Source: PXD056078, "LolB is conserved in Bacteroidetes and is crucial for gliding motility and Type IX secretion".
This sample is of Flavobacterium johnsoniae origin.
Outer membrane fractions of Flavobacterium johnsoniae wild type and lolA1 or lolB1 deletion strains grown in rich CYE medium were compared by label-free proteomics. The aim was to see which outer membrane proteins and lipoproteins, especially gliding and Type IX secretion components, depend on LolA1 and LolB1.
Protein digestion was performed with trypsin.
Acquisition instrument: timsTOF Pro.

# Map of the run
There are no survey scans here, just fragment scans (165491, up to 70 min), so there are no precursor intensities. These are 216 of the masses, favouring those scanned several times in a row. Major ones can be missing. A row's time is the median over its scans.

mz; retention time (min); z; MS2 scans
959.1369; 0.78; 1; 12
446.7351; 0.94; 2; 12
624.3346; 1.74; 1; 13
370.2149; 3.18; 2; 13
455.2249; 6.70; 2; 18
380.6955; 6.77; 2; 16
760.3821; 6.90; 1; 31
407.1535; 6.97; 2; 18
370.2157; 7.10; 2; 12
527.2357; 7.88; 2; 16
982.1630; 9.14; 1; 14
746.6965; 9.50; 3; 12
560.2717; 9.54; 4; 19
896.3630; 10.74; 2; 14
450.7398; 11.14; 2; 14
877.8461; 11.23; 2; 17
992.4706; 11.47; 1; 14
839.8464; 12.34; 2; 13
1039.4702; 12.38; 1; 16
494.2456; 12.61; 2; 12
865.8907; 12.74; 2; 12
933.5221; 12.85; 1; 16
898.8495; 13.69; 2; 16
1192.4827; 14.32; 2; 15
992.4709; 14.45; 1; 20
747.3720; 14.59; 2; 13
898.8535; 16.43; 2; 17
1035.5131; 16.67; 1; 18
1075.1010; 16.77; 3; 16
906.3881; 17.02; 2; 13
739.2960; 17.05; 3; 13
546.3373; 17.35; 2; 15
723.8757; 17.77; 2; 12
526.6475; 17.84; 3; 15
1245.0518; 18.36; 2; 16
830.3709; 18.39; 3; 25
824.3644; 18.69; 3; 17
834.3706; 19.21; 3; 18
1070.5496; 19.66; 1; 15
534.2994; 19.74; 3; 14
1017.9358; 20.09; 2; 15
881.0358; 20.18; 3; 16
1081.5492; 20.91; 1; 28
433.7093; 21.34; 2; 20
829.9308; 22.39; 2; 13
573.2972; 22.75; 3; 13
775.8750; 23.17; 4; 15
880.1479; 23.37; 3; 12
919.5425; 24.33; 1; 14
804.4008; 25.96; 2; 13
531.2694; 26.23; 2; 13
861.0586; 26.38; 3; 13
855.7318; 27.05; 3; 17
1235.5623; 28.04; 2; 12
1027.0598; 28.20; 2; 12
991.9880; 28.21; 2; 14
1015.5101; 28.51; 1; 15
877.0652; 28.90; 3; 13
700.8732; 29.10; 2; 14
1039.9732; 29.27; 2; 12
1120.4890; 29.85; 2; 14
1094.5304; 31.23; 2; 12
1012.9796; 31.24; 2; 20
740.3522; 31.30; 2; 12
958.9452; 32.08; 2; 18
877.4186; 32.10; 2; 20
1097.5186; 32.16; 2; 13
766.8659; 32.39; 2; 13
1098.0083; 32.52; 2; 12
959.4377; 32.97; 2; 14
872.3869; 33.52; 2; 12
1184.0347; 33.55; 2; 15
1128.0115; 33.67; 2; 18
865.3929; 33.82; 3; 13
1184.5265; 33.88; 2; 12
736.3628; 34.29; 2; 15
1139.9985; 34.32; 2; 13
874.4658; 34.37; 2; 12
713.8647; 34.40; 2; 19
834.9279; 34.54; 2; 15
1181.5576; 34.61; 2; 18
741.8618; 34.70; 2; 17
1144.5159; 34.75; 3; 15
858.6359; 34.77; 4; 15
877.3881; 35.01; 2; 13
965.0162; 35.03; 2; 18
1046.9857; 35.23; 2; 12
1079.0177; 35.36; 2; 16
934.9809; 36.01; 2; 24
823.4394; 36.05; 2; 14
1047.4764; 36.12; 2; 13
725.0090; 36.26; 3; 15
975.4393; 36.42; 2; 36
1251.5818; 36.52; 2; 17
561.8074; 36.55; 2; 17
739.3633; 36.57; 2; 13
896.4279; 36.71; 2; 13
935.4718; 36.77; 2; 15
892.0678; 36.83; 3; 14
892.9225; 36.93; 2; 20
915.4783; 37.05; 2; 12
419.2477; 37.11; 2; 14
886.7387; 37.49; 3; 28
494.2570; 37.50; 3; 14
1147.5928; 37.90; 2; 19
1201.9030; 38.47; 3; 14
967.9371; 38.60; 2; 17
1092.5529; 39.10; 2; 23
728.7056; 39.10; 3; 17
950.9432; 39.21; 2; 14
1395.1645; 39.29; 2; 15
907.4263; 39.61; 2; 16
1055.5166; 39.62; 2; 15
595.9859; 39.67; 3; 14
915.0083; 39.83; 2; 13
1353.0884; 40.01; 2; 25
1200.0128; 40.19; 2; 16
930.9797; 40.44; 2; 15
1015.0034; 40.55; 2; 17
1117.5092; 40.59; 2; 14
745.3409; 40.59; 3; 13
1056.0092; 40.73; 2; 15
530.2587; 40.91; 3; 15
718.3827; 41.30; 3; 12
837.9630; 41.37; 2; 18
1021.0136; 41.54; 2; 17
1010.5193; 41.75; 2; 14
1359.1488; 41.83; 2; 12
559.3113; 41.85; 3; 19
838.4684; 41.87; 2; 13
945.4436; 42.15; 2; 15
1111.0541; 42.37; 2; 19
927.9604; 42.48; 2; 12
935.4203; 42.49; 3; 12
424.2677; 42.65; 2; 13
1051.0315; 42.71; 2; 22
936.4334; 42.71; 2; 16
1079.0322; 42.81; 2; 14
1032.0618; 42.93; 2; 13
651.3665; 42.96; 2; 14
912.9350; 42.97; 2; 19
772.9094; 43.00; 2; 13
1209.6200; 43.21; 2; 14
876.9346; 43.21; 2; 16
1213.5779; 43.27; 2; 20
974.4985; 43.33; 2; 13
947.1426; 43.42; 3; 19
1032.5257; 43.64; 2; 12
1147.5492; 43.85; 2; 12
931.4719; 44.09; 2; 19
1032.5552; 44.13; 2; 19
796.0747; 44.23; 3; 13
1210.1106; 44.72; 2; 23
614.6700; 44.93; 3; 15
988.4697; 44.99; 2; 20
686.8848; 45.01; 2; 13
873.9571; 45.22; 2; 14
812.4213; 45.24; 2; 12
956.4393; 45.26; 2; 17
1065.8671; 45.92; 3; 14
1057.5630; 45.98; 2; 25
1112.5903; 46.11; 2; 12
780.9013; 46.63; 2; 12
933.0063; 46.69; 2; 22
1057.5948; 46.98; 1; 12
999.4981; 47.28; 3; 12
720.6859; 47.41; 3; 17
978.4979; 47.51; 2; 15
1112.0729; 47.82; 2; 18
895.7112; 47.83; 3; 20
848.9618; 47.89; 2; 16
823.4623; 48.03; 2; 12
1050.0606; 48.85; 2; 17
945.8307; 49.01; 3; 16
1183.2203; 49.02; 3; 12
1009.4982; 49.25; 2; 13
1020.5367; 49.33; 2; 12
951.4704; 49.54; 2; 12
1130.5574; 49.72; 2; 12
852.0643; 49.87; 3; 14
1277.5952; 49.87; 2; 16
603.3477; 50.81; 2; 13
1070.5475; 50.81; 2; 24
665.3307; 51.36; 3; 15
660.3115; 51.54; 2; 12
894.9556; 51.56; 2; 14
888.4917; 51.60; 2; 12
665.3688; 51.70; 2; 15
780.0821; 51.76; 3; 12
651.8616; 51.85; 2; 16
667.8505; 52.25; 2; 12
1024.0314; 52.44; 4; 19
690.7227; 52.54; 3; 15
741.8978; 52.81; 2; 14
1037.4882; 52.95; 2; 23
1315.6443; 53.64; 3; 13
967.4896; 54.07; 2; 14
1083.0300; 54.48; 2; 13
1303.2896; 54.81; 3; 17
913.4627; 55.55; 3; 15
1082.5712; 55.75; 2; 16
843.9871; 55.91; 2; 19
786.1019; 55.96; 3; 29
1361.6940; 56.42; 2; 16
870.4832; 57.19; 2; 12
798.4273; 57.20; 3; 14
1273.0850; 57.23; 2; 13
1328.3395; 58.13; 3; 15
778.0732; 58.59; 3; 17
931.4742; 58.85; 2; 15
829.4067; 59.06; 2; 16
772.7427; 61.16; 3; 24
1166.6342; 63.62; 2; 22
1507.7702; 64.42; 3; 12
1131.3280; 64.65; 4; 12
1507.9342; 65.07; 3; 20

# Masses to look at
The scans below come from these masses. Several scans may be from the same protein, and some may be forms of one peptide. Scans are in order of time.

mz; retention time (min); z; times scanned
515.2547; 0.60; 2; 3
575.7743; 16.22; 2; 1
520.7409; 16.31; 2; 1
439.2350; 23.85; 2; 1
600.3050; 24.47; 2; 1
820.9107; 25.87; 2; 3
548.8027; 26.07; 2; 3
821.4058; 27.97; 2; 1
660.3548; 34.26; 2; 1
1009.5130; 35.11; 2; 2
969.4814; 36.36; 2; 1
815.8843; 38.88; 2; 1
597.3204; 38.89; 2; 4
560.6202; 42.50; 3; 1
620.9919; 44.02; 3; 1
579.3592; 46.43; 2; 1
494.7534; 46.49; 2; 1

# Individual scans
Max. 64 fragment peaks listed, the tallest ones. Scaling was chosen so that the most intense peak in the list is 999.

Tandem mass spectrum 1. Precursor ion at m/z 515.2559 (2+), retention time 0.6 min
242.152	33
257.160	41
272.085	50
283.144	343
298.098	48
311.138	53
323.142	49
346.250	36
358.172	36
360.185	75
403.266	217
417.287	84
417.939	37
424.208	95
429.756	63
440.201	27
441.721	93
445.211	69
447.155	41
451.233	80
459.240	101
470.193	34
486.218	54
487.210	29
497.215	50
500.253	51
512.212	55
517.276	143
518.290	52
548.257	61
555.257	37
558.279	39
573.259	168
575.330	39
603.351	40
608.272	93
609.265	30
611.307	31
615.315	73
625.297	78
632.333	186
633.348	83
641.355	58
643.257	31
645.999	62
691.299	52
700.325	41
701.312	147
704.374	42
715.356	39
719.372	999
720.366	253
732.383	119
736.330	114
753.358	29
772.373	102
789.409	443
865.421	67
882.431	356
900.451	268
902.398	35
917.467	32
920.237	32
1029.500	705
Peptide call: FYSNDKQK (confident)
Peak annotations: 719.372 -> y6, 1029.500 -> precursor, 882.431 -> y7, 283.144 -> a2, 403.266 -> y3, 632.333 -> y5, 441.721 -> y7 2+, 360.185 -> y6 2+, 615.315 -> y5-NH3, 512.212 -> b4, 311.138 -> b2, 518.290 -> y4, 257.160 -> y2-H2O, 358.172 -> int. NDK

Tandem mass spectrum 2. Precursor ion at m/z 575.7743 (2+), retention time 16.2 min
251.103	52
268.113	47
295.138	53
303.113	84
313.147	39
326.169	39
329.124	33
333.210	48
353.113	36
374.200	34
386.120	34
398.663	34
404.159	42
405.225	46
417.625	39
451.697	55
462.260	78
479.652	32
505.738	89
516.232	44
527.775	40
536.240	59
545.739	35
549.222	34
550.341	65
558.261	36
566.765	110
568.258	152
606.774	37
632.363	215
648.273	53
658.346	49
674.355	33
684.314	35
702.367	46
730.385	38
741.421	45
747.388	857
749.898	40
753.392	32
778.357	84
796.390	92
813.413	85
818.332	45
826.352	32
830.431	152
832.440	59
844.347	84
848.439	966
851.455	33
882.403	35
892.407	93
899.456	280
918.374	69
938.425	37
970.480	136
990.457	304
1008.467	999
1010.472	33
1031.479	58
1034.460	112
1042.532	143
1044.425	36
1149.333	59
Peptide call: AAC[Carbamidomethyl]TN[Deamidated]GIESVK (confident)
Peak annotations: 1008.467 -> y9, 848.439 -> y8, 747.388 -> y7, 990.457 -> y9-H2O, 632.363 -> y6, 830.431 -> y8-H2O, 566.765 -> precursor-H2O 2+, 303.113 -> b3, 462.260 -> y4, 333.210 -> y3, 818.332 -> b8, 404.159 -> b4, 374.200 -> y7 2+

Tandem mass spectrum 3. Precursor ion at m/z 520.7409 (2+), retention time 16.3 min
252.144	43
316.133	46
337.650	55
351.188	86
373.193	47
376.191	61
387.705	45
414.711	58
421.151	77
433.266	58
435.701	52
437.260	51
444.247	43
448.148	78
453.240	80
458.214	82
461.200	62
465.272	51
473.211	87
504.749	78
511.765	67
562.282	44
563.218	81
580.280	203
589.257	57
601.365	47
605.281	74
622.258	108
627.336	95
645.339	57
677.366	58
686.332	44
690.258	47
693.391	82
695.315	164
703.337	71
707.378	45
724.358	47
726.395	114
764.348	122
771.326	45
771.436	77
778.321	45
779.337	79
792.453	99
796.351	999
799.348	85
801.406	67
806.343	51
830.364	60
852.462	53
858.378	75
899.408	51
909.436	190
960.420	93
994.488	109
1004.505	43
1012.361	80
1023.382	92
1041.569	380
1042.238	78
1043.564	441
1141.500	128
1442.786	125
Peptide call: MITDC[Carbamidomethyl]SVSK (confident)
Peak annotations: 796.351 -> y7, 580.280 -> y5, 909.436 -> y8, 695.315 -> y6, 779.337 -> y7-NH3, 461.200 -> b4, 690.258 -> b6-H2O

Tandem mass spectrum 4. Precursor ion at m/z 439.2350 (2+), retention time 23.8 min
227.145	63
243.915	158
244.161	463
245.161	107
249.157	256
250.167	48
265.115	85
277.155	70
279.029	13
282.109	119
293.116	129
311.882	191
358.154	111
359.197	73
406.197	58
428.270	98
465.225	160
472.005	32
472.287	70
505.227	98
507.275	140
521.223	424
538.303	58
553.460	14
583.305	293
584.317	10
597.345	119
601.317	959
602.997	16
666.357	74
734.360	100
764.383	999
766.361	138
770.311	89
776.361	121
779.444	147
Peptide call: IYELDPK (confident)
Peak annotations: 764.383 -> y6, 601.317 -> y5, 244.161 -> y2, 521.223 -> int. YELD, 583.305 -> y5-H2O, 249.157 -> a2, 359.197 -> y3, 277.155 -> b2, 406.197 -> b3

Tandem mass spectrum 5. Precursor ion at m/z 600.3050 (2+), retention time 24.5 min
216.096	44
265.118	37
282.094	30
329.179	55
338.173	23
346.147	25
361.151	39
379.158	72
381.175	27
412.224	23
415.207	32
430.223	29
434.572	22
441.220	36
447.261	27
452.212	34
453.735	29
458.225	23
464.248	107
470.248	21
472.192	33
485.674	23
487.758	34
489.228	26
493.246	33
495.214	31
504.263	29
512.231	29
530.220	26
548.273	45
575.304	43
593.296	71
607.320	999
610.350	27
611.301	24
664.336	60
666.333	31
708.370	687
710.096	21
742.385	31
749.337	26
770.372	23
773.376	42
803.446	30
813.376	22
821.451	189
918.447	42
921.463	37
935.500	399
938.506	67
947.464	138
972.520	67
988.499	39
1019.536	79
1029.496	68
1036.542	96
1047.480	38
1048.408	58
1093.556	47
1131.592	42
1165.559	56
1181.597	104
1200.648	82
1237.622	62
Peptide call: YTNLTPTAYR (confident)
Peak annotations: 607.320 -> y5, 708.370 -> y6, 935.500 -> y8, 821.451 -> y7, 1036.542 -> y9, 379.158 -> b3, 593.296 -> b5, 216.096 -> int. TN, 773.376 -> b7-H2O, 361.151 -> b3-H2O, 265.118 -> b2, 493.246 -> y4-NH3, 803.446 -> y7-H2O

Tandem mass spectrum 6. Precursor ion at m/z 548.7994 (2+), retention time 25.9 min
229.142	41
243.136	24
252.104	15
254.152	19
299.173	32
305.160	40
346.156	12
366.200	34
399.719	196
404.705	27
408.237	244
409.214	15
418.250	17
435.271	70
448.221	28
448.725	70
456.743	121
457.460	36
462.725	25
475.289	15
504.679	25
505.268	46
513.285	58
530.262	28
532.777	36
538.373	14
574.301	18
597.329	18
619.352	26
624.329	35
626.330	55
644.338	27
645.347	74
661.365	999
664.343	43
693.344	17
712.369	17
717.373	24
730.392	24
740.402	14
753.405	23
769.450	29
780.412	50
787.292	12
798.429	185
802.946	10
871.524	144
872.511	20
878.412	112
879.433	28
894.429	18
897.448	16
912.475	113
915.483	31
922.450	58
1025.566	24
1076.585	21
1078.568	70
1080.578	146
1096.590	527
Peptide call: ALNHPELFR (confident)
Peak annotations: 661.365 -> y5, 1096.590 -> precursor, 399.719 -> y6 2+, 798.429 -> y6, 456.743 -> y7 2+, 912.475 -> y7, 435.271 -> y3, 513.285 -> y8 2+, 780.412 -> y6-H2O, 305.160 -> y2-NH3, 299.173 -> b3, 448.221 -> y7-NH3 2+, 644.338 -> y5-NH3, 243.136 -> int. EL, 1025.566 -> y8, 418.250 -> y3-NH3

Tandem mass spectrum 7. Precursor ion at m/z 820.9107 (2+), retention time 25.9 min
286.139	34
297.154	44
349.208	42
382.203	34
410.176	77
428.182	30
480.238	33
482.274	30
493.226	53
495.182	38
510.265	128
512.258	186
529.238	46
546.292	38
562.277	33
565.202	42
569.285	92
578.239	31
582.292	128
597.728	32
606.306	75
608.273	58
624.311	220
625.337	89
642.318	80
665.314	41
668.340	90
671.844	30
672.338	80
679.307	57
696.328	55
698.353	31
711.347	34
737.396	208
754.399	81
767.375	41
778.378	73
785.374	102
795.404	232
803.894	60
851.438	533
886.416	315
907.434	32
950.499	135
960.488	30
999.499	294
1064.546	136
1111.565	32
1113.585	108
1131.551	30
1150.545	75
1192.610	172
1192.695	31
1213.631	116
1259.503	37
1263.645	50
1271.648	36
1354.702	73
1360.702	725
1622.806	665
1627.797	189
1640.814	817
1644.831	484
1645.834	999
Peptide call: AGNGQTILTSEGYTTK (probable)
Peak annotations: 1640.814 -> precursor, 886.416 -> y8, 999.499 -> y9, 624.311 -> b7-H2O, 737.396 -> b8-H2O, 1213.631 -> y11, 785.374 -> y7, 569.285 -> y5, 642.318 -> b7, 410.176 -> b5-H2O, 529.238 -> b6, 349.208 -> y3, 428.182 -> b5

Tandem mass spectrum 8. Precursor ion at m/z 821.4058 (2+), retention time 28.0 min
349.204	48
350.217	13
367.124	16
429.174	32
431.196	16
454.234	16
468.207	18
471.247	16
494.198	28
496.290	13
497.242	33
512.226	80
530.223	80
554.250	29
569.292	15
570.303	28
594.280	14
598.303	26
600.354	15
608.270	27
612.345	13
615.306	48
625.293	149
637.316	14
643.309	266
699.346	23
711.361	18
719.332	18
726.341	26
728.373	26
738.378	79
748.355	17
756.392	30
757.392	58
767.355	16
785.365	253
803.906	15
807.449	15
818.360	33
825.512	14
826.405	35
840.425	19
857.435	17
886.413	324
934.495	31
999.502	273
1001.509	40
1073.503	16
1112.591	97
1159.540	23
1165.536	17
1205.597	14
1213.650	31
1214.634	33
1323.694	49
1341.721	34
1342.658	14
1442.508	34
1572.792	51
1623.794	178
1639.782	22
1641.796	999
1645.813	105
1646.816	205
Compared with scan 7, the neutral mass is about 0.99 Da heavier. Shared peaks include that scan's y3, y5, y7, y8, y9 and y11. Shifted by that mass: scan 7's b5 to 429.174, b6 to 530.223, b7 to 643.309.
Peptide call: AGN[Deamidated]GQTILTSEGYTTK (likely); else AGNGQ[Deamidated]TILTSEGYTTK (unlikely)
Peak annotations for the leading candidate: 1641.796 -> precursor, 886.413 -> y8, 999.502 -> y9, 643.309 -> b7, 785.365 -> y7, 625.293 -> b7-H2O, 1112.591 -> y10, 530.223 -> b6, 738.378 -> b8-H2O, 1323.694 -> y12-H2O, 349.204 -> y3, 429.174 -> b5, 1213.650 -> y11, 756.392 -> b8, 598.303 -> y11-H2O 2+, 840.425 -> b9-NH3, 857.435 -> b9, 748.355 -> y14-H2O 2+, 767.355 -> y7-H2O, 1073.503 -> b11, 569.292 -> y5

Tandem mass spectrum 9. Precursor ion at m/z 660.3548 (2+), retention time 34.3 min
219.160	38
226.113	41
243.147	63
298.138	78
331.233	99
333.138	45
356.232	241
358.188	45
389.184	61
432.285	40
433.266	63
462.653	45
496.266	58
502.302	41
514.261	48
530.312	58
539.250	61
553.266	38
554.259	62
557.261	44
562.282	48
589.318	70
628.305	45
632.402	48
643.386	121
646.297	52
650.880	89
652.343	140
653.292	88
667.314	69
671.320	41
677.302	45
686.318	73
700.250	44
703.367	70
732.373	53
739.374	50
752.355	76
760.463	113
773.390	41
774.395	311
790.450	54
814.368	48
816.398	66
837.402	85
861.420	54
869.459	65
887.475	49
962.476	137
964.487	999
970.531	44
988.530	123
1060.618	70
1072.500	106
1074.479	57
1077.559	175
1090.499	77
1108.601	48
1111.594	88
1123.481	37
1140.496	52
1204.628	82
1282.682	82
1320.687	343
Peptide call: NKIPEAIEFMK (probable)
Peak annotations: 964.487 -> y8, 356.232 -> b3, 243.147 -> b2

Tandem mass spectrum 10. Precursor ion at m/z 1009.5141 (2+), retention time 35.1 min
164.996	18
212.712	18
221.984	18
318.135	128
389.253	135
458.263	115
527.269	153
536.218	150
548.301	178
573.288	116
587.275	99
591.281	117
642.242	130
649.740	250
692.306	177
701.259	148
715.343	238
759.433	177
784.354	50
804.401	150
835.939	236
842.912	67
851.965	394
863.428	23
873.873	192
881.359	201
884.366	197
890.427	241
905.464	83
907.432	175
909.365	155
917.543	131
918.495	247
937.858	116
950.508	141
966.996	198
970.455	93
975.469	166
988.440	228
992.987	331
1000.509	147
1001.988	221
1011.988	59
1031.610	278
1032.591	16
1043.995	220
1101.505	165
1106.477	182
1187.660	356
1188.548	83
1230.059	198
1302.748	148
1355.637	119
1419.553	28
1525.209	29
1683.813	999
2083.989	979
Peptide call: SETANSQNGVISAQIETLR (probable)
Peak annotations: 988.440 -> b10, 759.433 -> y6, 1101.505 -> b11, 1000.509 -> precursor-H2O 2+, 389.253 -> y3, 318.135 -> b3, 1188.548 -> b12

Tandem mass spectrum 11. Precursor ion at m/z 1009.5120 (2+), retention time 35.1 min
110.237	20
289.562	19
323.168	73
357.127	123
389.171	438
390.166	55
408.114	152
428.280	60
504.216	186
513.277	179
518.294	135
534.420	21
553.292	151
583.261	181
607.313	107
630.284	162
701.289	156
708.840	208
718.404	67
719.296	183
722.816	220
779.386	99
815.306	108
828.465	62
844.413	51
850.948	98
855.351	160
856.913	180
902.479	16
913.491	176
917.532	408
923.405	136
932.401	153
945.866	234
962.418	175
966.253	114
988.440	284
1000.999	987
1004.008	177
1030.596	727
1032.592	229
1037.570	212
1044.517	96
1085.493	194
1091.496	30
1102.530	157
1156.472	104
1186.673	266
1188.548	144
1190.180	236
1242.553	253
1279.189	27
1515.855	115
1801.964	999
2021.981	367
Peptide call: SETANSQNGVISAQIETLR (probable)
Peak annotations: 1801.964 -> y17, 1000.999 -> precursor-NH3 2+, 1030.596 -> y9, 389.171 -> b4, 988.440 -> b10, 1186.673 -> y11, 1242.553 -> b13-NH3, 1188.548 -> b12, 518.294 -> y4, 815.306 -> b8-NH3, 850.948 -> y16 2+

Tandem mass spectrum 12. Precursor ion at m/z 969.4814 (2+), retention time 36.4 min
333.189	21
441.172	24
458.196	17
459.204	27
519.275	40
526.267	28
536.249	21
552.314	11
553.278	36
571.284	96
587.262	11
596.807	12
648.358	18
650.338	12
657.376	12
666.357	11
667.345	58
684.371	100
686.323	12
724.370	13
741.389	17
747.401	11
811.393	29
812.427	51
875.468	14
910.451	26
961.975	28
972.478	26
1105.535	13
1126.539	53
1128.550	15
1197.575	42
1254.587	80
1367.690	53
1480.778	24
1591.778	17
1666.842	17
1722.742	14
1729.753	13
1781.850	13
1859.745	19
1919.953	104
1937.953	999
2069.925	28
Peptide call: ASNGQIIGASEVYESVSAR (probable)
Peak annotations: 1937.953 -> precursor, 684.371 -> b7, 571.284 -> b6, 1254.587 -> y12, 667.345 -> b7-NH3, 1367.690 -> y13, 1126.539 -> y10, 812.427 -> b9, 1197.575 -> y11, 553.278 -> b6-H2O, 811.393 -> y7, 910.451 -> y8, 1480.778 -> y14, 441.172 -> b5-NH3, 333.189 -> y3, 1591.778 -> y15-NH3, 741.389 -> b8, 458.196 -> b5, 724.370 -> b8-NH3, 666.357 -> b7-H2O

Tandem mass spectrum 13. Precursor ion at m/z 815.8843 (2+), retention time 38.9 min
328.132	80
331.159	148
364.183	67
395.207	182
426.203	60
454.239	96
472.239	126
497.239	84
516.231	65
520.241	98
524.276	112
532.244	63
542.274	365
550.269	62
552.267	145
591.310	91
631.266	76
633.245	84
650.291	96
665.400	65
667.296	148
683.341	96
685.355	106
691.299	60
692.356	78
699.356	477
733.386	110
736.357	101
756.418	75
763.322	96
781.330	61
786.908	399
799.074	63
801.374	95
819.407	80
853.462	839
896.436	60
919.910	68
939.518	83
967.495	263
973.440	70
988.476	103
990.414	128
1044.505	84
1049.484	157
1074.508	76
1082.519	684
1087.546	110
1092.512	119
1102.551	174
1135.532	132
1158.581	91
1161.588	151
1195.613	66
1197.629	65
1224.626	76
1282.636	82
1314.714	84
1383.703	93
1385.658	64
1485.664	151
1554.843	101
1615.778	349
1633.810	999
Peptide call: unknown

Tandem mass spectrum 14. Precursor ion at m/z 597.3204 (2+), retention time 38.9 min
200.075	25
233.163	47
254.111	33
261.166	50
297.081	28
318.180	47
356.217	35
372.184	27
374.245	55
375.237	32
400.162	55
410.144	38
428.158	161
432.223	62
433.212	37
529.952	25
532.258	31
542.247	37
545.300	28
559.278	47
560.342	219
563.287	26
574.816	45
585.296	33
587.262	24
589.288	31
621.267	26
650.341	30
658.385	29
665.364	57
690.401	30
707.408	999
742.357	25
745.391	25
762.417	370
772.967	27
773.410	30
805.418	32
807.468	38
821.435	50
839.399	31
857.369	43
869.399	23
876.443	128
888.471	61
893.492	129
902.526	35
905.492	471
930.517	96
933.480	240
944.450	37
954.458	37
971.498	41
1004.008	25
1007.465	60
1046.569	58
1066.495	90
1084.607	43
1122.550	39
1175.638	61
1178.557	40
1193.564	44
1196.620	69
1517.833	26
Peptide call: FLGNPFNGSIK (confident)
Peak annotations: 762.417 -> y7, 933.480 -> y9, 876.443 -> y8, 432.223 -> b4, 1046.569 -> y10, 665.364 -> y6, 318.180 -> b3, 233.163 -> a2, 745.391 -> y7-NH3

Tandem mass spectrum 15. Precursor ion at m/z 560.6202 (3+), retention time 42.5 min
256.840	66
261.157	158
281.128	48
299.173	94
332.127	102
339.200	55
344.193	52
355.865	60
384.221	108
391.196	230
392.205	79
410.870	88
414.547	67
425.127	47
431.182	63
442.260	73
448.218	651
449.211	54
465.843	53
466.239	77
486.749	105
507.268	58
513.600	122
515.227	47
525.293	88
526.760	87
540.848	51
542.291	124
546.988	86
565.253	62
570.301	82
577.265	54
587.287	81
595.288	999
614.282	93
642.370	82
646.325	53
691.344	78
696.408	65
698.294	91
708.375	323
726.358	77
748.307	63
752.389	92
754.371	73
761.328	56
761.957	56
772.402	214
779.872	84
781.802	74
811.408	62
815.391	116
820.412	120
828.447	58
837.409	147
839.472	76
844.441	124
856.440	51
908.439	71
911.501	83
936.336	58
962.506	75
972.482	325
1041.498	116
Peptide call: EKGNLVMAEIFGESR (confident)
Peak annotations: 595.288 -> y5, 448.218 -> y4, 972.482 -> b9, 708.375 -> y6, 391.196 -> y3, 772.402 -> b7, 837.409 -> y7, 542.291 -> b5, 486.749 -> b9 2+, 332.127 -> int. MAE, 691.344 -> y6-NH3, 908.439 -> y8, 431.182 -> y4-NH3, 577.265 -> y5-H2O

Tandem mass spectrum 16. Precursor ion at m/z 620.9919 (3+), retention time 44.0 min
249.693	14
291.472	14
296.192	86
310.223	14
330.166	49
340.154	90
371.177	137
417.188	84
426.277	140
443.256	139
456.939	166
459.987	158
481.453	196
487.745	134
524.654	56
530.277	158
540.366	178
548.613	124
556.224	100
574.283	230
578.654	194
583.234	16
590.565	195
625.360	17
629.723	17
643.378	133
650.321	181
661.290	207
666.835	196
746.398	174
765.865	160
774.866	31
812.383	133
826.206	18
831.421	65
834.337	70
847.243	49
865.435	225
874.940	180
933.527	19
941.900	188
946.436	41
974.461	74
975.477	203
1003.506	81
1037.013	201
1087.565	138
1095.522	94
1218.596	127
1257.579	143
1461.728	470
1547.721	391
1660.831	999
Peptide call: ISISELMLPSHTNFSGK (probable)
Peak annotations: 1660.831 -> y15, 865.435 -> y16-H2O 2+, 765.865 -> y14-NH3 2+, 530.277 -> b5, 1087.565 -> y10, 487.745 -> y9 2+, 643.378 -> b6, 1218.596 -> y11, 296.192 -> b3-H2O, 974.461 -> y9, 330.166 -> int. ISE, 625.360 -> b6-H2O

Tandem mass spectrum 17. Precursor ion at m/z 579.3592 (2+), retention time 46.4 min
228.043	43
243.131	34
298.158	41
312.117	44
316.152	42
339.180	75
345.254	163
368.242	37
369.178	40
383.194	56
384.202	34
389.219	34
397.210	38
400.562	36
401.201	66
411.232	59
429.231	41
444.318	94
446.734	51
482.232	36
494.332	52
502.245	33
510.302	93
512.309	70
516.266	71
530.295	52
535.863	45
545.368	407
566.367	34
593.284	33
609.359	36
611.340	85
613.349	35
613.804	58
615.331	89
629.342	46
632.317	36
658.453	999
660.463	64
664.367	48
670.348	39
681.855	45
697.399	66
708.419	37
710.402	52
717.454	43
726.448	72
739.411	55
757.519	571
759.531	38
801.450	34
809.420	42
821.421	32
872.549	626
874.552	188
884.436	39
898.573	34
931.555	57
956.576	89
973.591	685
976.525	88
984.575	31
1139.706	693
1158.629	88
Peptide call: ALTDVITVVVK (confident)
Peak annotations: 658.453 -> y6, 973.591 -> y9, 872.549 -> y8, 757.519 -> y7, 545.368 -> y5, 345.254 -> y3, 444.318 -> y4, 956.576 -> y9-NH3, 401.201 -> b4, 383.194 -> b4-H2O, 316.152 -> int. TDV, 613.349 -> b6

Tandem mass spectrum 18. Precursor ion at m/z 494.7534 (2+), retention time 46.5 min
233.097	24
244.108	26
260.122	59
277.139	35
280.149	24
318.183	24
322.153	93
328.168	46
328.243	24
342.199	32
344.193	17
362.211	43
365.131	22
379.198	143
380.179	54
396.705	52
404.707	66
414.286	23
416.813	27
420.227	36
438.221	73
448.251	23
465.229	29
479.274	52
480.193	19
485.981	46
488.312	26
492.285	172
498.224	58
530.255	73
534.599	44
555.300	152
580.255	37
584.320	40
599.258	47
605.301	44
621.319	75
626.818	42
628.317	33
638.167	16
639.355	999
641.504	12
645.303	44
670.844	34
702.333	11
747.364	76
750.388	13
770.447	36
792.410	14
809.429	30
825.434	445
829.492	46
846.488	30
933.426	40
Peptide call: YWFLTMK (probable)
Peak annotations: 639.355 -> y5, 825.434 -> y6, 492.285 -> y4, 379.198 -> y3, 322.153 -> a2, 404.707 -> y6-NH3 2+, 233.097 -> int. TM

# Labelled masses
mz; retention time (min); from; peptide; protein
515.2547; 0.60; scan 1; FYSNDKQK; Tetratricopeptide repeat protein (A5FM68)
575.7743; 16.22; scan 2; AAC[Carbamidomethyl]TN[Deamidated]GIESVK; DUF1508 domain-containing protein (A5FC54)
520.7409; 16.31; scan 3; MITDC[Carbamidomethyl]SVSK; Tetratricopeptide repeat protein (A5FM68)
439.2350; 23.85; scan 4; IYELDPK; Tetratricopeptide repeat protein (A5FM68)
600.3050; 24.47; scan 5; YTNLTPTAYR; Transcriptional regulator, AraC family (A0A1M5P4Y8)
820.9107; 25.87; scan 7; AGNGQTILTSEGYTTK; DUF1508 domain-containing protein (A5FC54)
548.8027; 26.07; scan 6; ALNHPELFR; Transcriptional regulator, AraC family (A0A1M5P4Y8)
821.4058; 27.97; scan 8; AGN[Deamidated]GQTILTSEGYTTK (site uncertain); DUF1508 domain-containing protein (A5FC54)
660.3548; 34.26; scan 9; NKIPEAIEFMK; Tetratricopeptide repeat protein (A5FM68)
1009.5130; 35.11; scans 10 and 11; SETANSQNGVISAQIETLR; a variant or close relative of Transcriptional regulator, AraC family (A0A1M5P4Y8)
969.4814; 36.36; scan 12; ASNGQIIGASEVYESVSAR; DUF1508 domain-containing protein (A5FC54)
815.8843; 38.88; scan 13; unlabelled; -
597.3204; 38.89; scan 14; FLGNPFNGSIK; Tetratricopeptide repeat protein (A5FM68)
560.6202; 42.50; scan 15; EKGNLVMAEIFGESR; Tetratricopeptide repeat protein (A5FM68)
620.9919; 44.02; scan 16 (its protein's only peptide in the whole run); ISISELMLPSHTNFSGK; Uncharacterized domain 1-containing protein (A0A1M7DZX4) (rests on one peptide)
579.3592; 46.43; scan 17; ALTDVITVVVK; Cupin domain-containing protein (A5FN43)
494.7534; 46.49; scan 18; YWFLTMK; Tetratricopeptide repeat protein (A5FM68)

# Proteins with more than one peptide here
- Scans 1, 3, 4, 9, 14, 15 and 18: 7 peptides of Tetratricopeptide repeat protein (Fjoh_0660, A5FM68). These scans cover residues 210-216, 219-226, 327-333, 505-519, 578-588, 598-608 and 690-698 of its 786 residues.
- Scans 2, 7, 8 and 12: 3 peptides of DUF1508 domain-containing protein (Fjoh_4207, A5FC54). These scans cover residues 20-46 and 71-89 of its 110 residues.
- Scans 5, 6, 10 and 11: 3 peptides of Transcriptional regulator, AraC family (SAMN05444388_105237, A0A1M5P4Y8) or of its close relatives.